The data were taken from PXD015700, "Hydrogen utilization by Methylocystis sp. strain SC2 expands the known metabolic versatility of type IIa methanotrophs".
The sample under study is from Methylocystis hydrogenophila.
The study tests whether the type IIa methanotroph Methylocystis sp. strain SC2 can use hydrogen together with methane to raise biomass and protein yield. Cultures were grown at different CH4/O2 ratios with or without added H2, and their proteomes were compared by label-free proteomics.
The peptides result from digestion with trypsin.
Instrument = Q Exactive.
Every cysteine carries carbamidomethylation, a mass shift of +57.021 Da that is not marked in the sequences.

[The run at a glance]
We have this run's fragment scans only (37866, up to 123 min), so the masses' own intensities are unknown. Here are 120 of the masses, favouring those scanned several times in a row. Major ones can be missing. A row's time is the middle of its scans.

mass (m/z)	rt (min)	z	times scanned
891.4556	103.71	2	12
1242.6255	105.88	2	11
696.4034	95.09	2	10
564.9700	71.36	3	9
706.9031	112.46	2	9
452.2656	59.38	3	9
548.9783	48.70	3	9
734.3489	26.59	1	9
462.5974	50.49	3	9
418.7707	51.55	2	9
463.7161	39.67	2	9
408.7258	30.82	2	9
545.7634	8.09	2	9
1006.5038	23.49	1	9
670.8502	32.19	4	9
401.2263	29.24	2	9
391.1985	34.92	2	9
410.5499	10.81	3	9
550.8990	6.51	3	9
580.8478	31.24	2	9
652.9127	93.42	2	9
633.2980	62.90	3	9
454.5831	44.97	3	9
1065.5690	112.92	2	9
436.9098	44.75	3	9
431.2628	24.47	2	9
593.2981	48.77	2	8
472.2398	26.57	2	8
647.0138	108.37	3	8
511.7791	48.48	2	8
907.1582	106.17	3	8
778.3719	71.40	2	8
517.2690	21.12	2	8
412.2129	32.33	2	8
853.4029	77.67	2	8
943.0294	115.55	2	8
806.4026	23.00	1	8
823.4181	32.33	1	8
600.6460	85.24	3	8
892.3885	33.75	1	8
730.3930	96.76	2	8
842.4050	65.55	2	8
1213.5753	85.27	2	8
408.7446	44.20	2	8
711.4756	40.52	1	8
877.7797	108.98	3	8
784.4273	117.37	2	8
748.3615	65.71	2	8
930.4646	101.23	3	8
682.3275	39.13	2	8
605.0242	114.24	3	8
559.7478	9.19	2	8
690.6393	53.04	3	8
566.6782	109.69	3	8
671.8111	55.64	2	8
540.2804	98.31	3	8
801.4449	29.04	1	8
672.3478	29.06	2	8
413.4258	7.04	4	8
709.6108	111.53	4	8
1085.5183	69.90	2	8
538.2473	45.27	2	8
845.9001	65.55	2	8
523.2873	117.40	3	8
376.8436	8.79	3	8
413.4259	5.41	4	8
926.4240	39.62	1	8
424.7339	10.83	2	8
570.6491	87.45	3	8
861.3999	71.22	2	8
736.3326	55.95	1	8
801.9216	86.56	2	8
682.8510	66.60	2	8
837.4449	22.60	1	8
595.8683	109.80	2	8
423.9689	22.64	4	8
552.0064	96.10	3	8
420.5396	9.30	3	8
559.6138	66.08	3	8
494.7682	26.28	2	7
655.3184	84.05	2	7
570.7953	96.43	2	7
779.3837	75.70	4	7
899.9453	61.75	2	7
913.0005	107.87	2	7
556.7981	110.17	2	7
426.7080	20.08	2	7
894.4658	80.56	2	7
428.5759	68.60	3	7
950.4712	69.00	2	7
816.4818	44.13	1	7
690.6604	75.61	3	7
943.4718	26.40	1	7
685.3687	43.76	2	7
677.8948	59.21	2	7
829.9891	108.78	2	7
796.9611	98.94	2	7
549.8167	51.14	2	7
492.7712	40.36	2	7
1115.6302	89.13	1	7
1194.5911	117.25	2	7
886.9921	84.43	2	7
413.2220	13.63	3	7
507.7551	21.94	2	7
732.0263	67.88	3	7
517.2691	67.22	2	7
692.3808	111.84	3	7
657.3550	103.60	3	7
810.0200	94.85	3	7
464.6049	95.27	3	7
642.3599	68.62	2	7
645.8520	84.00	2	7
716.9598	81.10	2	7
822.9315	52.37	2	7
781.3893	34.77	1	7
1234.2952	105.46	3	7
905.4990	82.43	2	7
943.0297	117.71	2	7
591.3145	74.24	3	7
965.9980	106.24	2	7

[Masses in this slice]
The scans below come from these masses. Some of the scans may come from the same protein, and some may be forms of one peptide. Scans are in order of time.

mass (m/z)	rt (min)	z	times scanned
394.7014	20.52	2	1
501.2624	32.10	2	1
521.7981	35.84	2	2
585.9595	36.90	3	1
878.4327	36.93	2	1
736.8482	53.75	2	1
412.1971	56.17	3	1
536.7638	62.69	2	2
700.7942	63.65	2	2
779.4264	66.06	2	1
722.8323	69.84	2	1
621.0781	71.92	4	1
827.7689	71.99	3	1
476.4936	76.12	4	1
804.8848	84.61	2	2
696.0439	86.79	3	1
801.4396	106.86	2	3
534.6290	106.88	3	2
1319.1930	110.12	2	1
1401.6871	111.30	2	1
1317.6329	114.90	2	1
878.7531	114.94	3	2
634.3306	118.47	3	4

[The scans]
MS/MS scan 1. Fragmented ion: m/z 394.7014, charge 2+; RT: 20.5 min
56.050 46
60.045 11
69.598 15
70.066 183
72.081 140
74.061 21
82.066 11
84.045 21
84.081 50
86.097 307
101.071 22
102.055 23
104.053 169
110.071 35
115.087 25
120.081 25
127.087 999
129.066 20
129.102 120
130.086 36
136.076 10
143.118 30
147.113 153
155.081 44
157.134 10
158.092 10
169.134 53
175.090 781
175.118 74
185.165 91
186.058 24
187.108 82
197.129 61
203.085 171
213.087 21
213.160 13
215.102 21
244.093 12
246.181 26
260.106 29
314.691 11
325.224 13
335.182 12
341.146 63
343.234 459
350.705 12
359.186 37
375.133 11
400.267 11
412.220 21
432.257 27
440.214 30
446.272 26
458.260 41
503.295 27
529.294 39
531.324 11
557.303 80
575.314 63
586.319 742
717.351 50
Assignments:
147.11	y1 +K
246.18	y2 +V
343.23	y3 +P
458.26	y4 +D
529.29	y5 +A
586.32	y6 +G
359.19	y7++ +M
203.09	b2 +AM
260.11	b3 +G
129.10	y1-H2O
130.09	y1-NH3
325.22	y3-H2O
175.09	a2
101.07	internal GA-CO
129.07	internal GA
169.13	internal PV-CO
197.13	internal PV
213.09	internal DP
244.09	internal GAD
341.15	internal GADP
375.13	internal MGAD
70.07	Imm-P
72.08	Imm-V
84.08	Imm-K-NH3
104.05	Imm-M
Best hit: AMGADPVK [very high, 99%]
Protein: Pyruvate, phosphate dikinase (EHO51_12050, A0A3G8M9L3, Methylocystis rosea)

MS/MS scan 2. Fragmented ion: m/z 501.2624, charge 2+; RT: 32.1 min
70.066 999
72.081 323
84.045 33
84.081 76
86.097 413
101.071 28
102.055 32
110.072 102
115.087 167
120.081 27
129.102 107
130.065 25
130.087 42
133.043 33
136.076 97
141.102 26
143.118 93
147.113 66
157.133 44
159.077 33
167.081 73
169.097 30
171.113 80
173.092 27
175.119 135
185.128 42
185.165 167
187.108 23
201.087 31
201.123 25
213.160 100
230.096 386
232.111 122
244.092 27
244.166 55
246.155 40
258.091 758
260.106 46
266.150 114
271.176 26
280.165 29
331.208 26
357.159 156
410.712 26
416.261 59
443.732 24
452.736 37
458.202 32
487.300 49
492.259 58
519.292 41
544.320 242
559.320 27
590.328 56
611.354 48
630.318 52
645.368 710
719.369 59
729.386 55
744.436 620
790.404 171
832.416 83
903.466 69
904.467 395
Assignments:
175.12	y1 +R
416.26	y4 +GAL
487.30	y5 +A
544.32	y6 +G
645.37	y7 +T
744.44	y8 +V
904.47	y9 +C
452.74	y9++
258.09	b2 +PC
357.16	b3 +V
458.20	b4 +T
271.18	y2-NH3
443.73	y9-H2O++
230.10	a2
492.26	precursor-H2O++
157.13	internal AL-CO
159.08	internal TG
185.13	internal AL
201.12	internal VT
232.11	internal CV-CO
260.11	internal CV
70.07	Imm-P
72.08	Imm-V
86.10	Imm-L/I
133.04	Imm-C(cam)
Best hit: PCVTGAGALR [very high, 99%]
Protein: Pyruvate, phosphate dikinase (EHO51_12050, A0A3G8M9L3, Methylocystis rosea)

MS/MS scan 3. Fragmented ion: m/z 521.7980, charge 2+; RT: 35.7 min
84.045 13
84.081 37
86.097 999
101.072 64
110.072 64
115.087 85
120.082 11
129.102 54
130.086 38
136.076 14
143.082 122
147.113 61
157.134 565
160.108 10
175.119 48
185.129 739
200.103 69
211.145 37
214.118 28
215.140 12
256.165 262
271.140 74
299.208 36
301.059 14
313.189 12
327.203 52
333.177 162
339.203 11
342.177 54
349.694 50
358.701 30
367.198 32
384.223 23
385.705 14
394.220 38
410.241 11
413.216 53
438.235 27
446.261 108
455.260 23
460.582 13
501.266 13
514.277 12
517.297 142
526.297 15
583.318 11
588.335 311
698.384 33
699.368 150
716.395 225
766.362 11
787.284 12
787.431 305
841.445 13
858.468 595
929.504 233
Assignments:
147.11	y1 +K
333.18	y3 +GE
446.26	y4 +L
517.30	y5 +A
588.34	y6 +A
716.40	y7 +Q
358.70	y7++
787.43	y8 +A
394.22	y8++
858.47	y9 +A
929.50	y10 +A
185.13	b2 +LA
256.17	b3 +A
327.20	b4 +A
455.26	b5 +Q
526.30	b6 +A
129.10	y1-H2O
130.09	y1-NH3
698.38	y7-H2O
699.37	y7-NH3
349.69	y7-H2O++
385.71	y8-NH3++
841.45	y9-NH3
438.24	b5-NH3
157.13	a2
299.21	a4
115.09	internal AA-CO
143.08	internal AA
200.10	internal AQ
214.12	internal AAA
271.14	internal AAQ
313.19	internal AALG
342.18	internal AAAQ
384.22	internal QAAL
84.05	Imm-E-H2O
84.08	Imm-K-NH3
86.10	Imm-L/I
101.07	Imm-Q
Best hit: LAAAQAALGEK [very high, 99%]
Protein: Pyruvate, phosphate dikinase (EHO51_12050, A0A3G8M9L3, Methylocystis rosea)

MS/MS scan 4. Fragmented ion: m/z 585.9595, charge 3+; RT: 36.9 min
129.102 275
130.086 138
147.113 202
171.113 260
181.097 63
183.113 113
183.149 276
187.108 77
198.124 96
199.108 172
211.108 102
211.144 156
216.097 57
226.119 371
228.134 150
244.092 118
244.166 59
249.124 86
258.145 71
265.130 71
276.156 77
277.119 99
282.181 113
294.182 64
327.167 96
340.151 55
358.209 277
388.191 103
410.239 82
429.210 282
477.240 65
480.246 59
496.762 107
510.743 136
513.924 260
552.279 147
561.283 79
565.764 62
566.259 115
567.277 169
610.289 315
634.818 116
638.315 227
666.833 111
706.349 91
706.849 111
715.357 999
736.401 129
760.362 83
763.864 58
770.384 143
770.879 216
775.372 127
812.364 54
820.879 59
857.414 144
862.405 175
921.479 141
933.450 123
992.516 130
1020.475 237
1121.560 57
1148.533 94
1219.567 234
Assignments:
147.11	y1 +K
276.16	y2 +E
480.25	y4 +GF
567.28	y5 +S
638.32	y6 +A
775.37	y7 +H
388.19	y7++
862.41	y8 +S
933.45	y9 +A
1020.48	y10 +S
510.74	y10++
1148.53	y11 +Q
1219.57	y12 +A
610.29	y12++
666.83	y13++ +I
715.36	y14++ +P
477.24	y14+++
552.28	y16+++ +PQ
199.11	b2 +TP
327.17	b3 +Q
736.40	b7
129.10	y1-H2O
130.09	y1-NH3
258.15	y2-H2O
565.76	y11-H2O++
566.26	y11-NH3++
706.35	y14-H2O++
706.85	y14-NH3++
770.38	y15-H2O++
770.88	y15-NH3++
181.10	b2-H2O
171.11	a2
183.15	internal PI-CO
198.12	internal PQ-CO
211.14	internal PI
216.10	internal QS
226.12	internal PQ
249.12	internal FE-CO
277.12	internal FE
282.18	internal PIA
410.24	internal QPIA
Best hit: TPQPIAQSASHASGFEK [very high, 99%]
Protein: Pyruvate, phosphate dikinase (EHO51_12050, A0A3G8M9L3, Methylocystis rosea)

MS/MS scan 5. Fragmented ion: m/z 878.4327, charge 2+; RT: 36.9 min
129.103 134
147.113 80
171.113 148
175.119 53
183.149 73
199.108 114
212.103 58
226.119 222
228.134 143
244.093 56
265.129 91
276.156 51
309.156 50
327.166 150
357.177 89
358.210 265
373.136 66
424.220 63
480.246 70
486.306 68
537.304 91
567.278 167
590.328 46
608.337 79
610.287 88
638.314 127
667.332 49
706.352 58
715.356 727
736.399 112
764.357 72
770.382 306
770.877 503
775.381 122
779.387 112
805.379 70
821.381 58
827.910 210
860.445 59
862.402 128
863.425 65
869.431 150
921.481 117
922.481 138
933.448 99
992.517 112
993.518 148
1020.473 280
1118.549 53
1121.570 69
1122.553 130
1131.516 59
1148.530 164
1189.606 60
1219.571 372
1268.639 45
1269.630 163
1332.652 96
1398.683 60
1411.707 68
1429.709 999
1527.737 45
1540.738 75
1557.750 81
The same neutral mass as scan 4, at another charge and at about the same time. Recurring here: that scan's y7, y8, y9, y10, y11, y12, y12++ and y14++.
Assignments:
147.11	y1 +K
276.16	y2 +E
480.25	y4 +GF
567.28	y5 +S
638.31	y6 +A
775.38	y7 +H
862.40	y8 +S
933.45	y9 +A
1020.47	y10 +S
1148.53	y11 +Q
1219.57	y12 +A
610.29	y12++
1332.65	y13 +I
1429.71	y14 +P
715.36	y14++
1557.75	y15 +Q
779.39	y15++
827.91	y16++ +P
199.11	b2 +TP
327.17	b3 +Q
424.22	b4 +P
537.30	b5 +I
608.34	b6 +A
736.40	b7 +Q
1118.55	b11
1189.61	b12 +A
667.33	b14++ +SG
805.38	b16++ +FE
129.10	y1-H2O
1131.52	y11-NH3
1411.71	y14-H2O
706.35	y14-H2O++
1540.74	y15-NH3
770.38	y15-H2O++
770.88	y15-NH3++
309.16	b3-H2O
590.33	b6-H2O
171.11	a2
869.43	precursor-H2O++
226.12	internal PQ
Best hit: TPQPIAQSASHASGFEK [very high, 99%]
Protein: Pyruvate, phosphate dikinase (EHO51_12050, A0A3G8M9L3, Methylocystis rosea)

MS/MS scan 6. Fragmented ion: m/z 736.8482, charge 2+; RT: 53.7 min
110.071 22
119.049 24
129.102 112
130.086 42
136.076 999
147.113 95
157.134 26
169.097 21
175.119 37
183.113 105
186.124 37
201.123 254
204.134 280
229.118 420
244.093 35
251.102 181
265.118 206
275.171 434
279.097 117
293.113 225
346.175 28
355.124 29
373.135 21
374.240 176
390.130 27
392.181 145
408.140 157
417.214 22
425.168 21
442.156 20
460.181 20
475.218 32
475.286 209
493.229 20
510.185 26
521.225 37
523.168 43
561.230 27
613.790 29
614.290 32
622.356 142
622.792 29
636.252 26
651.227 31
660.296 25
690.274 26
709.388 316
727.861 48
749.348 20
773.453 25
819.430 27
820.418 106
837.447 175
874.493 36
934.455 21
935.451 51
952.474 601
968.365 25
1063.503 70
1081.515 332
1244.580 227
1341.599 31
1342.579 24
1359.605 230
Assignments:
147.11	y1 +K
204.13	y2 +G
275.17	y3 +A
374.24	y4 +V
475.29	y5 +T
622.36	y6 +F
709.39	y7 +S
837.45	y8 +Q
952.47	y9 +D
1081.52	y10 +E
1244.58	y11 +Y
622.79	y11++
1359.61	y12 +D
229.12	b2 +ID
392.18	b3 +Y
521.23	b4 +E
636.25	b5 +D
129.10	y1-H2O
130.09	y1-NH3
186.12	y2-H2O
819.43	y8-H2O
820.42	y8-NH3
934.46	y9-H2O
935.45	y9-NH3
1063.50	y10-H2O
613.79	y11-H2O++
1341.60	y12-H2O
1342.58	y12-NH3
201.12	a2
493.23	a4
244.09	internal DQ
251.10	internal DY-CO
265.12	internal YE-CO
279.10	internal DY
293.11	internal YE
355.12	internal EDQ-H2O
373.14	internal EDQ
390.13	internal DYE-H2O
408.14	internal DYE
523.17	internal DYED
136.08	Imm-Y
614.29	y11-H2O++ 13C
Best hit: IDYEDQSFTVAGK [very high, 99%]
Protein: Pyruvate, phosphate dikinase (EHO51_12050, A0A3G8M9L3, Methylocystis rosea)

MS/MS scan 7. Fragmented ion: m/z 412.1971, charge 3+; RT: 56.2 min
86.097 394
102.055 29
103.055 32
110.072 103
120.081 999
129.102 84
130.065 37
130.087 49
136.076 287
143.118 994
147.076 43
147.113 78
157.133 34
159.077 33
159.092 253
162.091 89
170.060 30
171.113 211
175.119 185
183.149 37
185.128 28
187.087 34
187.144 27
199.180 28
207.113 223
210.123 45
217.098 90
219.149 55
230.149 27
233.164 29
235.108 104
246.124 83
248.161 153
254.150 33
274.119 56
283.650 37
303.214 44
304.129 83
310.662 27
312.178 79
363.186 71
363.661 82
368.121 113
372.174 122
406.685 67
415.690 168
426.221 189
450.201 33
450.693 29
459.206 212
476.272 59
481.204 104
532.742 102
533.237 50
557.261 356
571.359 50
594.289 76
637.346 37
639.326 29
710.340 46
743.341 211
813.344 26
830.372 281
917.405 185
Assignments:
175.12	y1 +R
312.18	y2 +H
426.22	y3 +N
557.26	y4 +M
743.34	y5 +W
372.17	y5++
830.37	y6 +S
415.69	y6++
917.41	y7 +S
459.21	y7++
532.74	y8++ +F
171.11	b2 +AV
363.66	y5-NH3++
813.34	y6-NH3
406.69	y6-H2O++
450.20	y7-H2O++
450.69	y7-NH3++
143.12	a2
207.11	internal FS-CO
217.10	internal FS-H2O
235.11	internal FS
246.12	internal SW-CO
274.12	internal SW
110.07	Imm-H
120.08	Imm-F
159.09	Imm-W
Best hit: AVFSSWMNHR [very high, 99%]
Protein: a variant or close relative of Pyruvate, phosphate dikinase (EHO51_12050, A0A3G8M9L3, Methylocystis rosea)

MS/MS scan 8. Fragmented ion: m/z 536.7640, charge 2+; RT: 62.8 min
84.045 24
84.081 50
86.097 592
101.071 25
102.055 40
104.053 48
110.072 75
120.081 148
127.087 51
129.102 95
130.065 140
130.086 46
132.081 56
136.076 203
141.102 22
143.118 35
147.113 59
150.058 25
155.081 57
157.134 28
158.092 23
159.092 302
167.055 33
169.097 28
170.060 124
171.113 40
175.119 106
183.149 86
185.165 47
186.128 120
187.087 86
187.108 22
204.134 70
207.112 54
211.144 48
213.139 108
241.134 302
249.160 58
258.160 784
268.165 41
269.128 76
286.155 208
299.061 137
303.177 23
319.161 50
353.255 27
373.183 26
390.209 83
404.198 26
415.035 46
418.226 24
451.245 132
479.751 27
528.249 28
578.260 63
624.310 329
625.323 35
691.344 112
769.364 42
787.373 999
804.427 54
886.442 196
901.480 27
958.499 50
Assignments:
175.12	y1 +R
303.18	y3 +AG
390.21	y4 +S
624.31	y6 +SF
787.37	y7 +Y
886.44	y8 +V
286.16	b2 +WV
158.09	y1-NH3
373.18	y4-NH3
769.36	y7-H2O
258.16	a2
528.25	precursor-NH3++
120.08	Imm-F
136.08	Imm-Y
159.09	Imm-W
Best hit: WVYSFSAGR [very high, 99%]
Protein: Pyruvate, phosphate dikinase (EHO51_12050, A0A3G8M9L3, Methylocystis rosea)

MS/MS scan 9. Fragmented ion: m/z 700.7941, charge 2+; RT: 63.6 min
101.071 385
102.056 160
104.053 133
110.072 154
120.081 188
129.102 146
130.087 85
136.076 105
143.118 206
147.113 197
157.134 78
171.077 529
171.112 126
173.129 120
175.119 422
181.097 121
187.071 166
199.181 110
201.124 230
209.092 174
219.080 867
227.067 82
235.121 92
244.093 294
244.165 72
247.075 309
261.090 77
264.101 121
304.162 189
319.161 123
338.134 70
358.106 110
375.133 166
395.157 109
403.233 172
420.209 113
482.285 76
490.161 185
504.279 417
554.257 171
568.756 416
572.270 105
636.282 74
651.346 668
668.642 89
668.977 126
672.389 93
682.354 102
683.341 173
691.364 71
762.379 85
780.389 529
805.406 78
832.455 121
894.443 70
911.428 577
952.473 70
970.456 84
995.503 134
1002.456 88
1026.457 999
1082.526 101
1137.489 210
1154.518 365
Assignments:
175.12	y1 +R
304.16	y2 +E
403.23	y3 +V
504.28	y4 +T
651.35	y5 +F
780.39	y6 +E
911.43	y7 +M
1026.46	y8 +D
1154.52	y9 +Q
247.08	b2 +DM
375.13	b3 +Q
490.16	b4 +D
762.38	y6-H2O
1137.49	y9-NH3
568.76	y9-H2O++
358.11	b3-NH3
219.08	a2
173.13	internal TV-CO
201.12	internal TV
244.09	internal QD
261.09	internal ME
101.07	Imm-Q
102.06	Imm-E
104.05	Imm-M
120.08	Imm-F
Best hit: DMQDMEFTVER [very high, 99%]
Protein: Pyruvate, phosphate dikinase (EHO51_12050, A0A3G8M9L3, Methylocystis rosea)

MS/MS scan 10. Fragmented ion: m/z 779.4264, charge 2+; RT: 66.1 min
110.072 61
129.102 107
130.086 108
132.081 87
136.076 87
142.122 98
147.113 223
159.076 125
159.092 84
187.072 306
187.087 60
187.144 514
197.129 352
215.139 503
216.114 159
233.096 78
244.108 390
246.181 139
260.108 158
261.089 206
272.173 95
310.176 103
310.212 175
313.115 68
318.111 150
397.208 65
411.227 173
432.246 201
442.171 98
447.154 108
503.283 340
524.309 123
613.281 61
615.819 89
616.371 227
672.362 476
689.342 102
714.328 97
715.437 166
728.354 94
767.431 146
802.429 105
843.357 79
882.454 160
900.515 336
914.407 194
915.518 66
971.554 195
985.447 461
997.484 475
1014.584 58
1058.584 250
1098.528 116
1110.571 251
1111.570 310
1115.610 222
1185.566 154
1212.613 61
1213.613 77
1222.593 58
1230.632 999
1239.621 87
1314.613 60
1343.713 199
Assignments:
147.11	y1 +K
246.18	y2 +V
432.25	y4 +GE
503.28	y5 +A
616.37	y6 +I
715.44	y7 +V
900.52	y9 +GQ
971.55	y10 +A
1058.58	y11 +S
1115.61	y12 +G
1230.63	y13 +D
615.82	y13++
1343.71	y14 +I
672.36	y14++
215.14	b2 +IT
129.10	y1-H2O
130.09	y1-NH3
1212.61	y13-H2O
1213.61	y13-NH3
197.13	b2-H2O
310.21	b3-H2O
187.14	a2
159.08	internal SA
187.07	internal GE
Best hit: ITIDGSAGQVIAGEVK [very high, 99%]
Protein: Pyruvate, phosphate dikinase (EHO51_12050, A0A3G8M9L3, Methylocystis rosea)

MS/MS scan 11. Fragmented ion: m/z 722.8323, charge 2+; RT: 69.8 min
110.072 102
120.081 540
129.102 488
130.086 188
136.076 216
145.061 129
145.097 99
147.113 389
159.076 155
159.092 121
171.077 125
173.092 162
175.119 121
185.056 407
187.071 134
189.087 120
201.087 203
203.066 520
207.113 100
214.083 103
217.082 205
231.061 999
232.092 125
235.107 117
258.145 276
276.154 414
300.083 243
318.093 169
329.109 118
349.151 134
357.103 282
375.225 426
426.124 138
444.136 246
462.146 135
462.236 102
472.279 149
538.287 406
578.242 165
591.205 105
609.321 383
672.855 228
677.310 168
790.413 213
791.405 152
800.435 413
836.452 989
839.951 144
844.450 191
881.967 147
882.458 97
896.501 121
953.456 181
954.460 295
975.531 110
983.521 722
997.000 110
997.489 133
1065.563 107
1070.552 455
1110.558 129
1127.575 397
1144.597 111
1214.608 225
Assignments:
147.11	y1 +K
276.15	y2 +E
375.23	y3 +V
538.29	y4 +Y
609.32	y5 +A
836.45	y7 +LN
983.52	y8 +F
1070.55	y9 +S
1127.58	y10 +G
1214.61	y11 +S
231.06	b2 +DD
318.09	b3 +S
462.15	b5 +GS
129.10	y1-H2O
130.09	y1-NH3
258.15	y2-H2O
300.08	b3-H2O
357.10	b4-H2O
444.14	b5-H2O
591.21	b6-H2O
203.07	a2
145.06	internal SG
207.11	internal SF-CO
214.08	internal SGS-H2O
232.09	internal SGS
235.11	internal SF
349.15	internal NAY
462.24	internal SFLN
120.08	Imm-F
136.08	Imm-Y
Best hit: DDSGSFLNAYVEK [very high, 99%]
Protein: Pyruvate, phosphate dikinase (EHO51_12050, A0A3G8M9L3, Methylocystis rosea)

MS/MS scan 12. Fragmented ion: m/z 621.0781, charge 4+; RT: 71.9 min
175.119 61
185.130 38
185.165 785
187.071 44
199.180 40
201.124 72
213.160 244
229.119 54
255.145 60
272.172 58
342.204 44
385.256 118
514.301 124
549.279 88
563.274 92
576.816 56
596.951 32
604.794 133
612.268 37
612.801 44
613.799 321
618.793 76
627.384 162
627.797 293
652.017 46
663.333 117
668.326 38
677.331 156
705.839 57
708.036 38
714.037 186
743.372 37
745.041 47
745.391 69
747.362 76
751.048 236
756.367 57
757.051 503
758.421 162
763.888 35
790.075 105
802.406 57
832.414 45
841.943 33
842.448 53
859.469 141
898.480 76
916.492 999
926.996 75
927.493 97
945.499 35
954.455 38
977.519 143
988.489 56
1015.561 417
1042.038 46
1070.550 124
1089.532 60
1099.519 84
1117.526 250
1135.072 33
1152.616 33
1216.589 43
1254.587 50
Assignments:
175.12	y1 +R
272.17	y2 +P
385.26	y3 +L
514.30	y4 +E
627.38	y5 +I
758.42	y6 +M
859.47	y7 +T
916.49	y8 +G
1015.56	y9 +V
1152.62	y10 +H
576.82	y10++
763.89	y13++ +PNY
841.94	y14++ +R
898.48	y15++ +I
927.00	y16++ +G
977.52	y17++ +T
652.02	y17+++
1042.04	y18++ +E
1070.55	y19++ +G
714.04	y19+++
1135.07	y20++ +E
757.05	y20+++
790.08	y21+++ +V
213.16	b2 +LV
342.20	b3 +E
255.15	y2-NH3
842.45	y7-NH3
668.33	b7-H2O
185.17	a2
187.07	internal EG
201.12	internal VE-CO
229.12	internal VE
927.49	y16++ 13C
Best hit: LVEGETGIRPNYHVGTMIELPR [very high, 99%]
Protein: Pyruvate, phosphate dikinase (EHO51_12050, A0A3G8M9L3, Methylocystis rosea)

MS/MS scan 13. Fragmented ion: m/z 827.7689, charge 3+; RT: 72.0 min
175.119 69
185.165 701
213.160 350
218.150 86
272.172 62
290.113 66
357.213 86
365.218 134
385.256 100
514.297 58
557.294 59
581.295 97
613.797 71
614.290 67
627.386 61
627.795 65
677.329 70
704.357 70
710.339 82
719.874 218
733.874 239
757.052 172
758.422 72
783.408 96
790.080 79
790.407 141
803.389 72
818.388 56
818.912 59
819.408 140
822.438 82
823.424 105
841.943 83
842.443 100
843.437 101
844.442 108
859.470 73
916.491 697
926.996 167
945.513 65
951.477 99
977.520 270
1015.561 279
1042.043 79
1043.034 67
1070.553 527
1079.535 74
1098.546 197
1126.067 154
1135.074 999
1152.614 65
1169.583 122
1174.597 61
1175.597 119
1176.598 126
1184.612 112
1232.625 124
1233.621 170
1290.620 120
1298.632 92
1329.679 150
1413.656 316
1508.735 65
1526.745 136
The same neutral mass as scan 12, at another charge and at about the same time. Shared peaks include that scan's y10, y14++, y16++, y17++, y18++, y19++, y20++ and y20+++.
Assignments:
175.12	y1 +R
272.17	y2 +P
385.26	y3 +L
514.30	y4 +E
627.39	y5 +I
758.42	y6 +M
859.47	y7 +T
916.49	y8 +G
1015.56	y9 +V
1152.61	y10 +H
841.94	y14++
927.00	y16++ +GI
977.52	y17++ +T
1042.04	y18++ +E
1070.55	y19++ +G
1135.07	y20++ +E
757.05	y20+++
1184.61	y21++ +V
213.16	b2 +LV
1329.68	b12
733.87	b13++ +H
783.41	b14++ +V
842.44	y7-NH3
1126.07	y20-H2O++
1175.60	y21-H2O++
185.17	a2
Best hit: LVEGETGIRPNYHVGTMIELPR [very high, 99%]
Protein: Pyruvate, phosphate dikinase (EHO51_12050, A0A3G8M9L3, Methylocystis rosea)

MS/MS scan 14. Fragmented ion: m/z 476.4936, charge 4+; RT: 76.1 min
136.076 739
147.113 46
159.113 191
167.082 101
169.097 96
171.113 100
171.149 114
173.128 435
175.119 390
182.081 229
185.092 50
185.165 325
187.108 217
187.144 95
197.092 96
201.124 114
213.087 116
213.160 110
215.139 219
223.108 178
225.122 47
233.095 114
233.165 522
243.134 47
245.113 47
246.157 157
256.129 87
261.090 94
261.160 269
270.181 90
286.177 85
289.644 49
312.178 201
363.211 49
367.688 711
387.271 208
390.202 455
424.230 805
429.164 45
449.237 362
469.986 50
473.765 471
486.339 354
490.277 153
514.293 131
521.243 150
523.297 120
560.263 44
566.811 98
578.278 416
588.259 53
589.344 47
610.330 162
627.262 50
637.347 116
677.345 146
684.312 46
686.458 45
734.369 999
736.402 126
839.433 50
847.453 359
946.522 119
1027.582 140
Assignments:
175.12	y1 +R
312.18	y2 +H
449.24	y3 +H
225.12	y3++
578.28	y4 +E
289.64	y4++
677.35	y5 +V
734.37	y6 +G
367.69	y6++
847.45	y7 +L
424.23	y7++
946.52	y8 +V
473.77	y8++
523.30	y9++ +V
566.81	y10++ +S
610.33	y11++ +S
261.16	b2 +FI
390.20	b3 +E
521.24	b4 +M
684.31	b5 +Y
560.26	y4-H2O
1027.58	y9-H2O
514.29	y9-H2O++
233.17	a2
159.11	internal SV-CO
169.10	internal SV-H2O
171.11	internal LG
185.17	internal VL-CO
187.11	internal SV
213.16	internal VL
215.14	internal IE-CO
233.10	internal EM-CO
243.13	internal IE
261.09	internal EM
270.18	internal VLG
286.18	internal SVV
136.08	Imm-Y
Best hit: FIEMYSSVVLGVEHHR [very high, 99%]
Protein: Pyruvate, phosphate dikinase (EHO51_12050, A0A3G8M9L3, Methylocystis rosea)

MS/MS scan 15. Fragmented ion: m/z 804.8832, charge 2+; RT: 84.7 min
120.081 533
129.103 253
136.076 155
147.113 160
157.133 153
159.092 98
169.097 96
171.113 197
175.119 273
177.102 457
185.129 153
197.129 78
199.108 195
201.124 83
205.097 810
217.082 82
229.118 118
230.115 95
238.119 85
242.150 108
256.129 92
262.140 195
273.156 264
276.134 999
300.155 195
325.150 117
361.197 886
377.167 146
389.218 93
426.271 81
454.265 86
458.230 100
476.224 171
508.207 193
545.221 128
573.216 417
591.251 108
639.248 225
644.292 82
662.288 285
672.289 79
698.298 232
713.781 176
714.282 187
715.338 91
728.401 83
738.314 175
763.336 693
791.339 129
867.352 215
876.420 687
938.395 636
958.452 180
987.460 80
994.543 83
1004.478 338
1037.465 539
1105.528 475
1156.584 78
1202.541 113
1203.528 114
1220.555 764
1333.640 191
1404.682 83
Assignments:
175.12	y1 +R
361.20	y2 +W
476.22	y3 +D
591.25	y4 +D
662.29	y5 +A
763.34	y6 +T
876.42	y7 +L
1004.48	y8 +Q
1105.53	y9 +T
1220.56	y10 +D
1333.64	y11 +L
1404.68	y12 +A
205.10	b2 +GF
276.13	b3 +A
389.22	b4 +L
987.46	y8-NH3
1202.54	y10-H2O
1203.53	y10-NH3
715.34	b7-H2O
177.10	a2
157.13	internal AL-CO
185.13	internal AL
201.12	internal LD-CO
217.08	internal DT
229.12	internal LD
230.12	internal TQ
242.15	internal QL
300.16	internal ALD
120.08	Imm-F
159.09	Imm-W
Best hit: GFALDTQLTADDWR [very high, 99%]
Protein: Pyruvate, phosphate dikinase (EHO51_12050, A0A3G8M9L3, Methylocystis rosea)

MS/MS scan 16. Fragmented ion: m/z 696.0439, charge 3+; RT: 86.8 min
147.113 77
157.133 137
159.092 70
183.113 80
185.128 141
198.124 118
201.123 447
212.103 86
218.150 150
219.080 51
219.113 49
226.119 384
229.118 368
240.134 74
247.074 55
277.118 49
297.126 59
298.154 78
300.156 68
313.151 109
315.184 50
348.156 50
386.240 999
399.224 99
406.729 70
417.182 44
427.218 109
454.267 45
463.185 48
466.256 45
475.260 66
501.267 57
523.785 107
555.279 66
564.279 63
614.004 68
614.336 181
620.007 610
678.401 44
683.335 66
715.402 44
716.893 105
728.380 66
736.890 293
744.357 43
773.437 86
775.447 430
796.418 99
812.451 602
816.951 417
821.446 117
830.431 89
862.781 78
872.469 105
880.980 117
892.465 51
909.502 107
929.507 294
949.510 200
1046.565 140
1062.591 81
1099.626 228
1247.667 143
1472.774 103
Assignments:
147.11	y1 +K
218.15	y2 +A
386.24	y4 +PA
501.27	y5 +D
715.40	y7 +TI
812.45	y8 +P
406.73	y8++
949.51	y9 +H
475.26	y9++
1062.59	y10 +L
716.89	y13++ +EQL
773.44	y14++ +L
816.95	y15++ +S
880.98	y16++ +Q
929.51	y17++ +P
620.01	y17+++
229.12	b2 +VE
1472.77	b13
736.89	b13++
466.26	y9-H2O++
872.47	y16-NH3++
728.38	b13-NH3++
201.12	a2
198.12	internal PQ-CO
226.12	internal PQ
240.13	internal PAA
313.15	internal PQS
427.22	internal PTID
555.28	internal PQSLE
683.34	internal PQSLEQ
Best hit: VEPQSLEQLLHPTIDPAAK [very high, 99%]
Protein: Pyruvate, phosphate dikinase (EHO51_12050, A0A3G8M9L3, Methylocystis rosea)

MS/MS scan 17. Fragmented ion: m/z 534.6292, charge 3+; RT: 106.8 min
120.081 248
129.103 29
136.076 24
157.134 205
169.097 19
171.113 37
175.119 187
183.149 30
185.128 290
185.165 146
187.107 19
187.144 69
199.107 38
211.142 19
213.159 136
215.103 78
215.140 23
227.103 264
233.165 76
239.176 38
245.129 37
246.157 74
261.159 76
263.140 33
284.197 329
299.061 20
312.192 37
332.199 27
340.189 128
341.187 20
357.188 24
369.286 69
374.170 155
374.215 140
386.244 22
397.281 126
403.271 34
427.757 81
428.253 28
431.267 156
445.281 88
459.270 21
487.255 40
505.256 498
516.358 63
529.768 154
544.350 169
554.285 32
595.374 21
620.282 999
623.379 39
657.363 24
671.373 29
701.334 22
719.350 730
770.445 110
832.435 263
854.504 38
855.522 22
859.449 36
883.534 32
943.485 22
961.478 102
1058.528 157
Assignments:
175.12	y1 +R
246.16	y2 +A
374.22	y3 +Q
505.26	y4 +M
620.28	y5 +D
719.35	y6 +V
832.44	y7 +I
961.48	y8 +E
1058.53	y9 +P
529.77	y9++
185.13	b2 +LA
284.20	b3 +V
397.28	b4 +I
544.35	b5 +F
770.45	b7 +PE
883.53	b8 +I
357.19	y3-NH3
701.33	y6-H2O
157.13	a2
369.29	a4
516.36	a5
171.11	internal AV
185.17	internal VI-CO
187.11	internal VD-CO
199.11	internal PE-CO
213.16	internal VI
215.10	internal VD
227.10	internal PE
233.17	internal IF-CO
245.13	internal FP
261.16	internal IF
340.19	internal PEI
374.17	internal FPE
431.27	internal AVIF
487.26	internal IFPE
554.29	internal PEIVD
120.08	Imm-F
Best hit: LAVIFPEIVDMQAR [very high, 99%]
Protein: Pyruvate, phosphate dikinase (EHO51_12050, A0A3G8M9L3, Methylocystis rosea)

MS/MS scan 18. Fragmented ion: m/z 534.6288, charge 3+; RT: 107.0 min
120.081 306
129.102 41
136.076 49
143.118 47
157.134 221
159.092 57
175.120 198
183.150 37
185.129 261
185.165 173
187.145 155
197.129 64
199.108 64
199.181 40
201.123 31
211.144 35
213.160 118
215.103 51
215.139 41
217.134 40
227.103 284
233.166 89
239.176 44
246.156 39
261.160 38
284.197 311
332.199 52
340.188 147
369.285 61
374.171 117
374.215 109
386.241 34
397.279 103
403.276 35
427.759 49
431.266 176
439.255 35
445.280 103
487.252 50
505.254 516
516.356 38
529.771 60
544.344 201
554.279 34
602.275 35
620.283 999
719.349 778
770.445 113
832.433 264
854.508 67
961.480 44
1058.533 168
The same precursor as scan 17 and at about the same time. The peaks in common include scan 17's y3, y4, y5, y6, y7, y8, y9 and y9++.
Assignments:
175.12	y1 +R
246.16	y2 +A
374.22	y3 +Q
505.25	y4 +M
620.28	y5 +D
719.35	y6 +V
832.43	y7 +I
961.48	y8 +E
1058.53	y9 +P
529.77	y9++
185.13	b2 +LA
284.20	b3 +V
397.28	b4 +I
544.34	b5 +F
770.45	b7 +PE
602.28	y5-H2O
157.13	a2
369.29	a4
516.36	a5
185.17	internal VI-CO
199.11	internal PE-CO
213.16	internal VI
215.10	internal VD
227.10	internal PE
233.17	internal IF-CO
261.16	internal IF
340.19	internal PEI
374.17	internal FPE
431.27	internal AVIF
439.26	internal PEIV
487.25	internal IFPE
554.28	internal PEIVD
120.08	Imm-F
Best hit: LAVIFPEIVDMQAR [very high, 99%]
Protein: Pyruvate, phosphate dikinase (EHO51_12050, A0A3G8M9L3, Methylocystis rosea)

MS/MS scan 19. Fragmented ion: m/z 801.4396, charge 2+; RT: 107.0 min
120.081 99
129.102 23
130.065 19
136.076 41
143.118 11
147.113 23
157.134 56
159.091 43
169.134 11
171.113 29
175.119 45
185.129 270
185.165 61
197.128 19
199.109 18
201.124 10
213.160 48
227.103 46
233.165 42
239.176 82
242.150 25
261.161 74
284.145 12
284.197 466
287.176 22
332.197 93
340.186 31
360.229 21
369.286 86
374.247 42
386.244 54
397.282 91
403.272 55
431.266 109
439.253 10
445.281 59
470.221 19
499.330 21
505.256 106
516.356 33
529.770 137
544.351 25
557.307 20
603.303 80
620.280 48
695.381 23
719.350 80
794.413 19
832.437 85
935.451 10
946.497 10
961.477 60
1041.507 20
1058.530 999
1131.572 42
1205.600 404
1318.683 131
Same neutral mass as scan 18, in a different charge state and at about the same time. Shared peaks include scan 18's y1, y4, y5, y6, y7, y8, y9 and y9++.
Assignments:
175.12	y1 +R
505.26	y4 +MQA
620.28	y5 +D
719.35	y6 +V
832.44	y7 +I
961.48	y8 +E
1058.53	y9 +P
529.77	y9++
1205.60	y10 +F
603.30	y10++
1318.68	y11 +I
185.13	b2 +LA
284.20	b3 +V
397.28	b4 +I
544.35	b5 +F
1041.51	y9-NH3
157.13	a2
369.29	a4
516.36	a5
143.12	internal AV-CO
171.11	internal AV
185.17	internal VI-CO
199.11	internal PE-CO
213.16	internal VI
227.10	internal PE
233.17	internal IF-CO
261.16	internal IF
340.19	internal PEI
360.23	internal VIF
431.27	internal AVIF
439.25	internal PEIV
120.08	Imm-F
Best hit: LAVIFPEIVDMQAR [very high, 99%]
Protein: Pyruvate, phosphate dikinase (EHO51_12050, A0A3G8M9L3, Methylocystis rosea)

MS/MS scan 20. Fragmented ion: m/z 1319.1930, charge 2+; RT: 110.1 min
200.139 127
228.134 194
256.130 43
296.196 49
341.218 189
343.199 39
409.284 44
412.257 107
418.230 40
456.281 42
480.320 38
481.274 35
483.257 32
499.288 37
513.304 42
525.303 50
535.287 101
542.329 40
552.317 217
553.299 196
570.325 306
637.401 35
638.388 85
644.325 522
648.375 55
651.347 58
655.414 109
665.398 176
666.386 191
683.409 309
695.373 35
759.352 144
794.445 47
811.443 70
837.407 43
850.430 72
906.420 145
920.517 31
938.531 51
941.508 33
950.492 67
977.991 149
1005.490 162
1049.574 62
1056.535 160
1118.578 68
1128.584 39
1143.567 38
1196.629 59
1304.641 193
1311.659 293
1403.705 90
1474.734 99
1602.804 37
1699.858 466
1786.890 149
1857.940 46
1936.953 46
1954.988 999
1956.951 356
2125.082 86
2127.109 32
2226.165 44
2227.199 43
Assignments:
418.23	y4
644.33	y6 +PE
759.35	y7 +D
906.42	y8 +F
1005.49	y9 +V
1118.58	y10 +I
1304.64	y12 +GE
1403.71	y13 +V
1474.73	y14 +A
1602.80	y16 +GA
1699.86	y17 +P
850.43	y17++
1786.89	y18 +S
1857.94	y19 +A
1954.99	y20 +P
977.99	y20++
2125.08	y22 +GL
228.13	b2 +NI
341.22	b3 +L
412.26	b4 +A
513.30	b5 +T
570.33	b6 +G
683.41	b7 +L
938.53	b10 +PAS
1936.95	y20-H2O
1196.63	y25-H2O++
552.32	b6-H2O
553.30	b6-NH3
665.40	b7-H2O
666.39	b7-NH3
920.52	b10-H2O
200.14	a2
542.33	a6
655.41	a7
256.13	internal PAS
343.20	internal LATG
Best hit: NILATGLPASPGAAVGEIVFDPEEAAK [very high, 99%]
Protein: Pyruvate, phosphate dikinase (EHO51_12050, A0A3G8M9L3, Methylocystis rosea)

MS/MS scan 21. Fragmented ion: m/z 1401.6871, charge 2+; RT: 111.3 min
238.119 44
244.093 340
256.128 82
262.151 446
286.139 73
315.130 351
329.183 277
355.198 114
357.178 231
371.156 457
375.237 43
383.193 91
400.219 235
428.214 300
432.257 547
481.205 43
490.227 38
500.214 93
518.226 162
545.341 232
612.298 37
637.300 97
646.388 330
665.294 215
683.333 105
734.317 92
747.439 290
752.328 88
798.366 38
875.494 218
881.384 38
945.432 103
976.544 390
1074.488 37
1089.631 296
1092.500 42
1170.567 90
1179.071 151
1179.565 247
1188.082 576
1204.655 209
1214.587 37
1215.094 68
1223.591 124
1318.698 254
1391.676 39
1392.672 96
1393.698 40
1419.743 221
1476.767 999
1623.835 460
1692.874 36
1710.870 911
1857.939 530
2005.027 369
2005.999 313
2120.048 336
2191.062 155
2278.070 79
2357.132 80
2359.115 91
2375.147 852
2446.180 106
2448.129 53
Assignments:
262.15	y2 +SR
375.24	y3 +I
432.26	y4 +G
545.34	y5 +L
646.39	y6 +T
747.44	y7 +T
875.49	y8 +Q
976.54	y9 +T
1089.63	y10 +L
1204.66	y11 +D
1318.70	y12 +N
1419.74	y13 +T
1476.77	y14 +G
1623.84	y15 +F
1710.87	y16 +S
1857.94	y17 +F
2120.05	y19 +DF
2191.06	y20 +A
2375.15	y22 +PS
1188.08	y22++
2446.18	y23 +A
1223.59	y23++
244.09	b3 +AGD
357.18	b4 +I
428.21	b5 +A
612.30	b7 +PS
683.33	b8 +A
798.37	b9 +D
945.43	b10 +F
1092.50	b11 +F
1692.87	y16-H2O
2357.13	y22-H2O
1179.07	y22-H2O++
1179.57	y22-NH3++
1214.59	y23-H2O++
1215.09	y23-NH3++
1074.49	b11-H2O
329.18	a4
400.22	a5
1392.67	precursor-H2O++
238.12	internal APS-H2O
256.13	internal APS
286.14	internal GDI
371.16	internal PSAD
481.21	internal ADFF
518.23	internal PSADF
665.29	internal PSADFF
Best hit: AGDIAPSADFFSFGTNDLTQTTLGISR [very high, 99%]
Protein: Pyruvate, phosphate dikinase (EHO51_12050, A0A3G8M9L3, Methylocystis rosea)

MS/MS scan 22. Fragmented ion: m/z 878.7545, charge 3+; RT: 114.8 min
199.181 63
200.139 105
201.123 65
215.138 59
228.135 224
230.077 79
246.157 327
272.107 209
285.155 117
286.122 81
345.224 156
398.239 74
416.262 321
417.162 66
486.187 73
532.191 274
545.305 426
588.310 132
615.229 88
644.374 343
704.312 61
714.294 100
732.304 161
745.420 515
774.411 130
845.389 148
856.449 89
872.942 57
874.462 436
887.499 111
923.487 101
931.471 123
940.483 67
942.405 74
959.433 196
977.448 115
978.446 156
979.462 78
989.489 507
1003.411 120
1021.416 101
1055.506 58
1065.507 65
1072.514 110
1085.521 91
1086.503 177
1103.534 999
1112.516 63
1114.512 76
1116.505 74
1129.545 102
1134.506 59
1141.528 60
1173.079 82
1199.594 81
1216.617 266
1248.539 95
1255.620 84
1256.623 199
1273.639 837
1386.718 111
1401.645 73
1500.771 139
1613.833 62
Assignments:
246.16	y2 +AR
345.22	y3 +V
416.26	y4 +A
545.31	y5 +E
644.37	y6 +V
745.42	y7 +T
874.46	y8 +E
989.49	y9 +D
1103.53	y10 +N
1216.62	y11 +L
1273.64	y12 +G
1386.72	y13 +L
1500.77	y14 +N
1173.08	y22++
1021.42	b10
1134.51	b11 +L
1248.54	b12 +N
856.45	y8-H2O
1085.52	y10-H2O
1086.50	y10-NH3
1199.59	y11-NH3
1255.62	y12-H2O
1256.62	y12-NH3
272.11	b3-H2O
1003.41	b10-H2O
200.14	internal LN-CO
201.12	internal TV
228.14	internal LN
230.08	internal ND
285.16	internal NLG
286.12	internal MPG
398.24	internal LNLG
417.16	internal MPGM
532.19	internal PGMMD
Best hit: ASMPGMMDTVLNLGLNDETVEAVAR [very high, 99%]
Protein: a variant or close relative of Pyruvate, phosphate dikinase (EHO51_12050, A0A3G8M9L3, Methylocystis rosea)

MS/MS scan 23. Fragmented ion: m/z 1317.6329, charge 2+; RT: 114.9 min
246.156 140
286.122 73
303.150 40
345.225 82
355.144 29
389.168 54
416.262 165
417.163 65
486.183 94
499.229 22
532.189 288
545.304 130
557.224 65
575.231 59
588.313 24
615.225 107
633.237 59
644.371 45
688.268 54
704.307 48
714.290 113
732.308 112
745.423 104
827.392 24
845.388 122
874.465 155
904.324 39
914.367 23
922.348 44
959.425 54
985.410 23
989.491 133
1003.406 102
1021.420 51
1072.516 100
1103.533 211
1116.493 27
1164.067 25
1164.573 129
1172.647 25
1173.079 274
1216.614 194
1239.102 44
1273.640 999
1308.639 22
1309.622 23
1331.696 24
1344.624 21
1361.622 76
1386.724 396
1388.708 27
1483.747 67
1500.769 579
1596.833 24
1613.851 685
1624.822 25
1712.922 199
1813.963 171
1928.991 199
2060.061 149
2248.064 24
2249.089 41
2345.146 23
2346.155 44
The same neutral mass as scan 22, at another charge and at about the same time. The peaks in common include scan 22's y8, y9, y10, y11, y12, y13, y14 and y22++.
Assignments:
246.16	y2 +AR
345.23	y3 +V
416.26	y4 +A
545.30	y5 +E
644.37	y6 +V
745.42	y7 +T
874.47	y8 +E
989.49	y9 +D
1103.53	y10 +N
1216.61	y11 +L
1273.64	y12 +G
1386.72	y13 +L
1500.77	y14 +N
1613.85	y15 +L
1712.92	y16 +V
1813.96	y17 +T
1928.99	y18 +D
2345.15	y22
1173.08	y22++
575.23	b6
922.35	b9 +MDT
1021.42	b10 +V
1361.62	b13 +LNL
1483.75	y14-NH3
1596.83	y15-NH3
1164.07	y22-H2O++
1164.57	y22-NH3++
557.22	b6-H2O
688.27	b7-H2O
1003.41	b10-H2O
1116.49	b11-H2O
1308.64	precursor-H2O++
286.12	internal MPG
417.16	internal MPGM
532.19	internal PGMMD
633.24	internal PGMMDT
2346.16	y22 13C
Best hit: ASMPGMMDTVLNLGLNDETVEAVAR [very high, 99%]
Protein: a variant or close relative of Pyruvate, phosphate dikinase (EHO51_12050, A0A3G8M9L3, Methylocystis rosea)

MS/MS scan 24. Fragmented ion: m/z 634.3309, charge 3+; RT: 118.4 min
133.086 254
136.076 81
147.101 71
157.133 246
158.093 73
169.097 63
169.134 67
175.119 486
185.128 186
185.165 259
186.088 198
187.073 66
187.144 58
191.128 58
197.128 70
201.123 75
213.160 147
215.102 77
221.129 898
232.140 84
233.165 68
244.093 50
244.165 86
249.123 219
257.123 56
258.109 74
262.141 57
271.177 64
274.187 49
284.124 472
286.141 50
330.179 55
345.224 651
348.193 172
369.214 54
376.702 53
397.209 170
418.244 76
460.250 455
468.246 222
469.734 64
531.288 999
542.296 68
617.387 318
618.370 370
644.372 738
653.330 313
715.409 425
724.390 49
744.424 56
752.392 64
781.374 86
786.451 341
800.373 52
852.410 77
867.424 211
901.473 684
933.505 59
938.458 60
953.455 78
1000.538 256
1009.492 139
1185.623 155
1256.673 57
Assignments:
175.12	y1 +R
232.14	y2 +G
345.22	y3 +I
460.25	y4 +D
531.29	y5 +A
644.37	y6 +L
715.41	y7 +A
786.45	y8 +A
901.47	y9 +D
1000.54	y10 +V
1185.62	y12 +GQ
249.12	b2 +TF
158.09	y1-NH3
221.13	a2
157.13	internal LA-CO
169.10	internal PA
185.13	internal LA
186.09	internal GQ
187.07	internal AD
215.10	internal VD
257.12	internal AGQ
258.11	internal DAA
284.12	internal PAD
286.14	internal VDA
397.21	internal PADL
468.25	internal PADLA
Best hit: TFPADLAGQVDAALADIGR [very high, 99%]
Protein: Pyruvate, phosphate dikinase (EHO51_12050, A0A3G8M9L3, Methylocystis rosea)

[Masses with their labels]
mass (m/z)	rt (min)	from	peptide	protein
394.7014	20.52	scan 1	AMGADPVK	Pyruvate, phosphate dikinase (A0A3G8M9L3)
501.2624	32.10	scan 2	PCVTGAGALR	Pyruvate, phosphate dikinase (A0A3G8M9L3)
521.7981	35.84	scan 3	LAAAQAALGEK	Pyruvate, phosphate dikinase (A0A3G8M9L3)
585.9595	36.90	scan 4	TPQPIAQSASHASGFEK	Pyruvate, phosphate dikinase (A0A3G8M9L3)
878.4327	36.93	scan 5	TPQPIAQSASHASGFEK	Pyruvate, phosphate dikinase (A0A3G8M9L3)
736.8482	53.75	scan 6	IDYEDQSFTVAGK	Pyruvate, phosphate dikinase (A0A3G8M9L3)
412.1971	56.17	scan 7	AVFSSWMNHR	a variant or close relative of Pyruvate, phosphate dikinase (A0A3G8M9L3)
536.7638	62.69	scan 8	WVYSFSAGR	Pyruvate, phosphate dikinase (A0A3G8M9L3)
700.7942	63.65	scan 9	DMQDMEFTVER	Pyruvate, phosphate dikinase (A0A3G8M9L3)
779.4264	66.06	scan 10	ITIDGSAGQVIAGEVK	Pyruvate, phosphate dikinase (A0A3G8M9L3)
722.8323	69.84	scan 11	DDSGSFLNAYVEK	Pyruvate, phosphate dikinase (A0A3G8M9L3)
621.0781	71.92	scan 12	LVEGETGIRPNYHVGTMIELPR	Pyruvate, phosphate dikinase (A0A3G8M9L3)
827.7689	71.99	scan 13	LVEGETGIRPNYHVGTMIELPR	Pyruvate, phosphate dikinase (A0A3G8M9L3)
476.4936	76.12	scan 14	FIEMYSSVVLGVEHHR	Pyruvate, phosphate dikinase (A0A3G8M9L3)
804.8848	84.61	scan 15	GFALDTQLTADDWR	Pyruvate, phosphate dikinase (A0A3G8M9L3)
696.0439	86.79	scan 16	VEPQSLEQLLHPTIDPAAK	Pyruvate, phosphate dikinase (A0A3G8M9L3)
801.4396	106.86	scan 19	LAVIFPEIVDMQAR	Pyruvate, phosphate dikinase (A0A3G8M9L3)
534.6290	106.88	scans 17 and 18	LAVIFPEIVDMQAR	Pyruvate, phosphate dikinase (A0A3G8M9L3)
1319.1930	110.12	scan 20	NILATGLPASPGAAVGEIVFDPEEAAK	Pyruvate, phosphate dikinase (A0A3G8M9L3)
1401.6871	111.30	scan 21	AGDIAPSADFFSFGTNDLTQTTLGISR	Pyruvate, phosphate dikinase (A0A3G8M9L3)
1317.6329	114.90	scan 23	ASMPGMMDTVLNLGLNDETVEAVAR	a variant or close relative of Pyruvate, phosphate dikinase (A0A3G8M9L3)
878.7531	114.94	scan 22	ASMPGMMDTVLNLGLNDETVEAVAR	a variant or close relative of Pyruvate, phosphate dikinase (A0A3G8M9L3)
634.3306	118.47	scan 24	TFPADLAGQVDAALADIGR	Pyruvate, phosphate dikinase (A0A3G8M9L3)

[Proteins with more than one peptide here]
- Scans 1, 2, 3, 4, 5, 6, 7, 8, 9, 10, 11, 12, 13, 14, 15, 16, 17, 18, 19, 20, 21, 22, 23 and 24: 19 peptides of Pyruvate, phosphate dikinase (EHO51_12050, A0A3G8M9L3, Methylocystis rosea) or of its close relatives.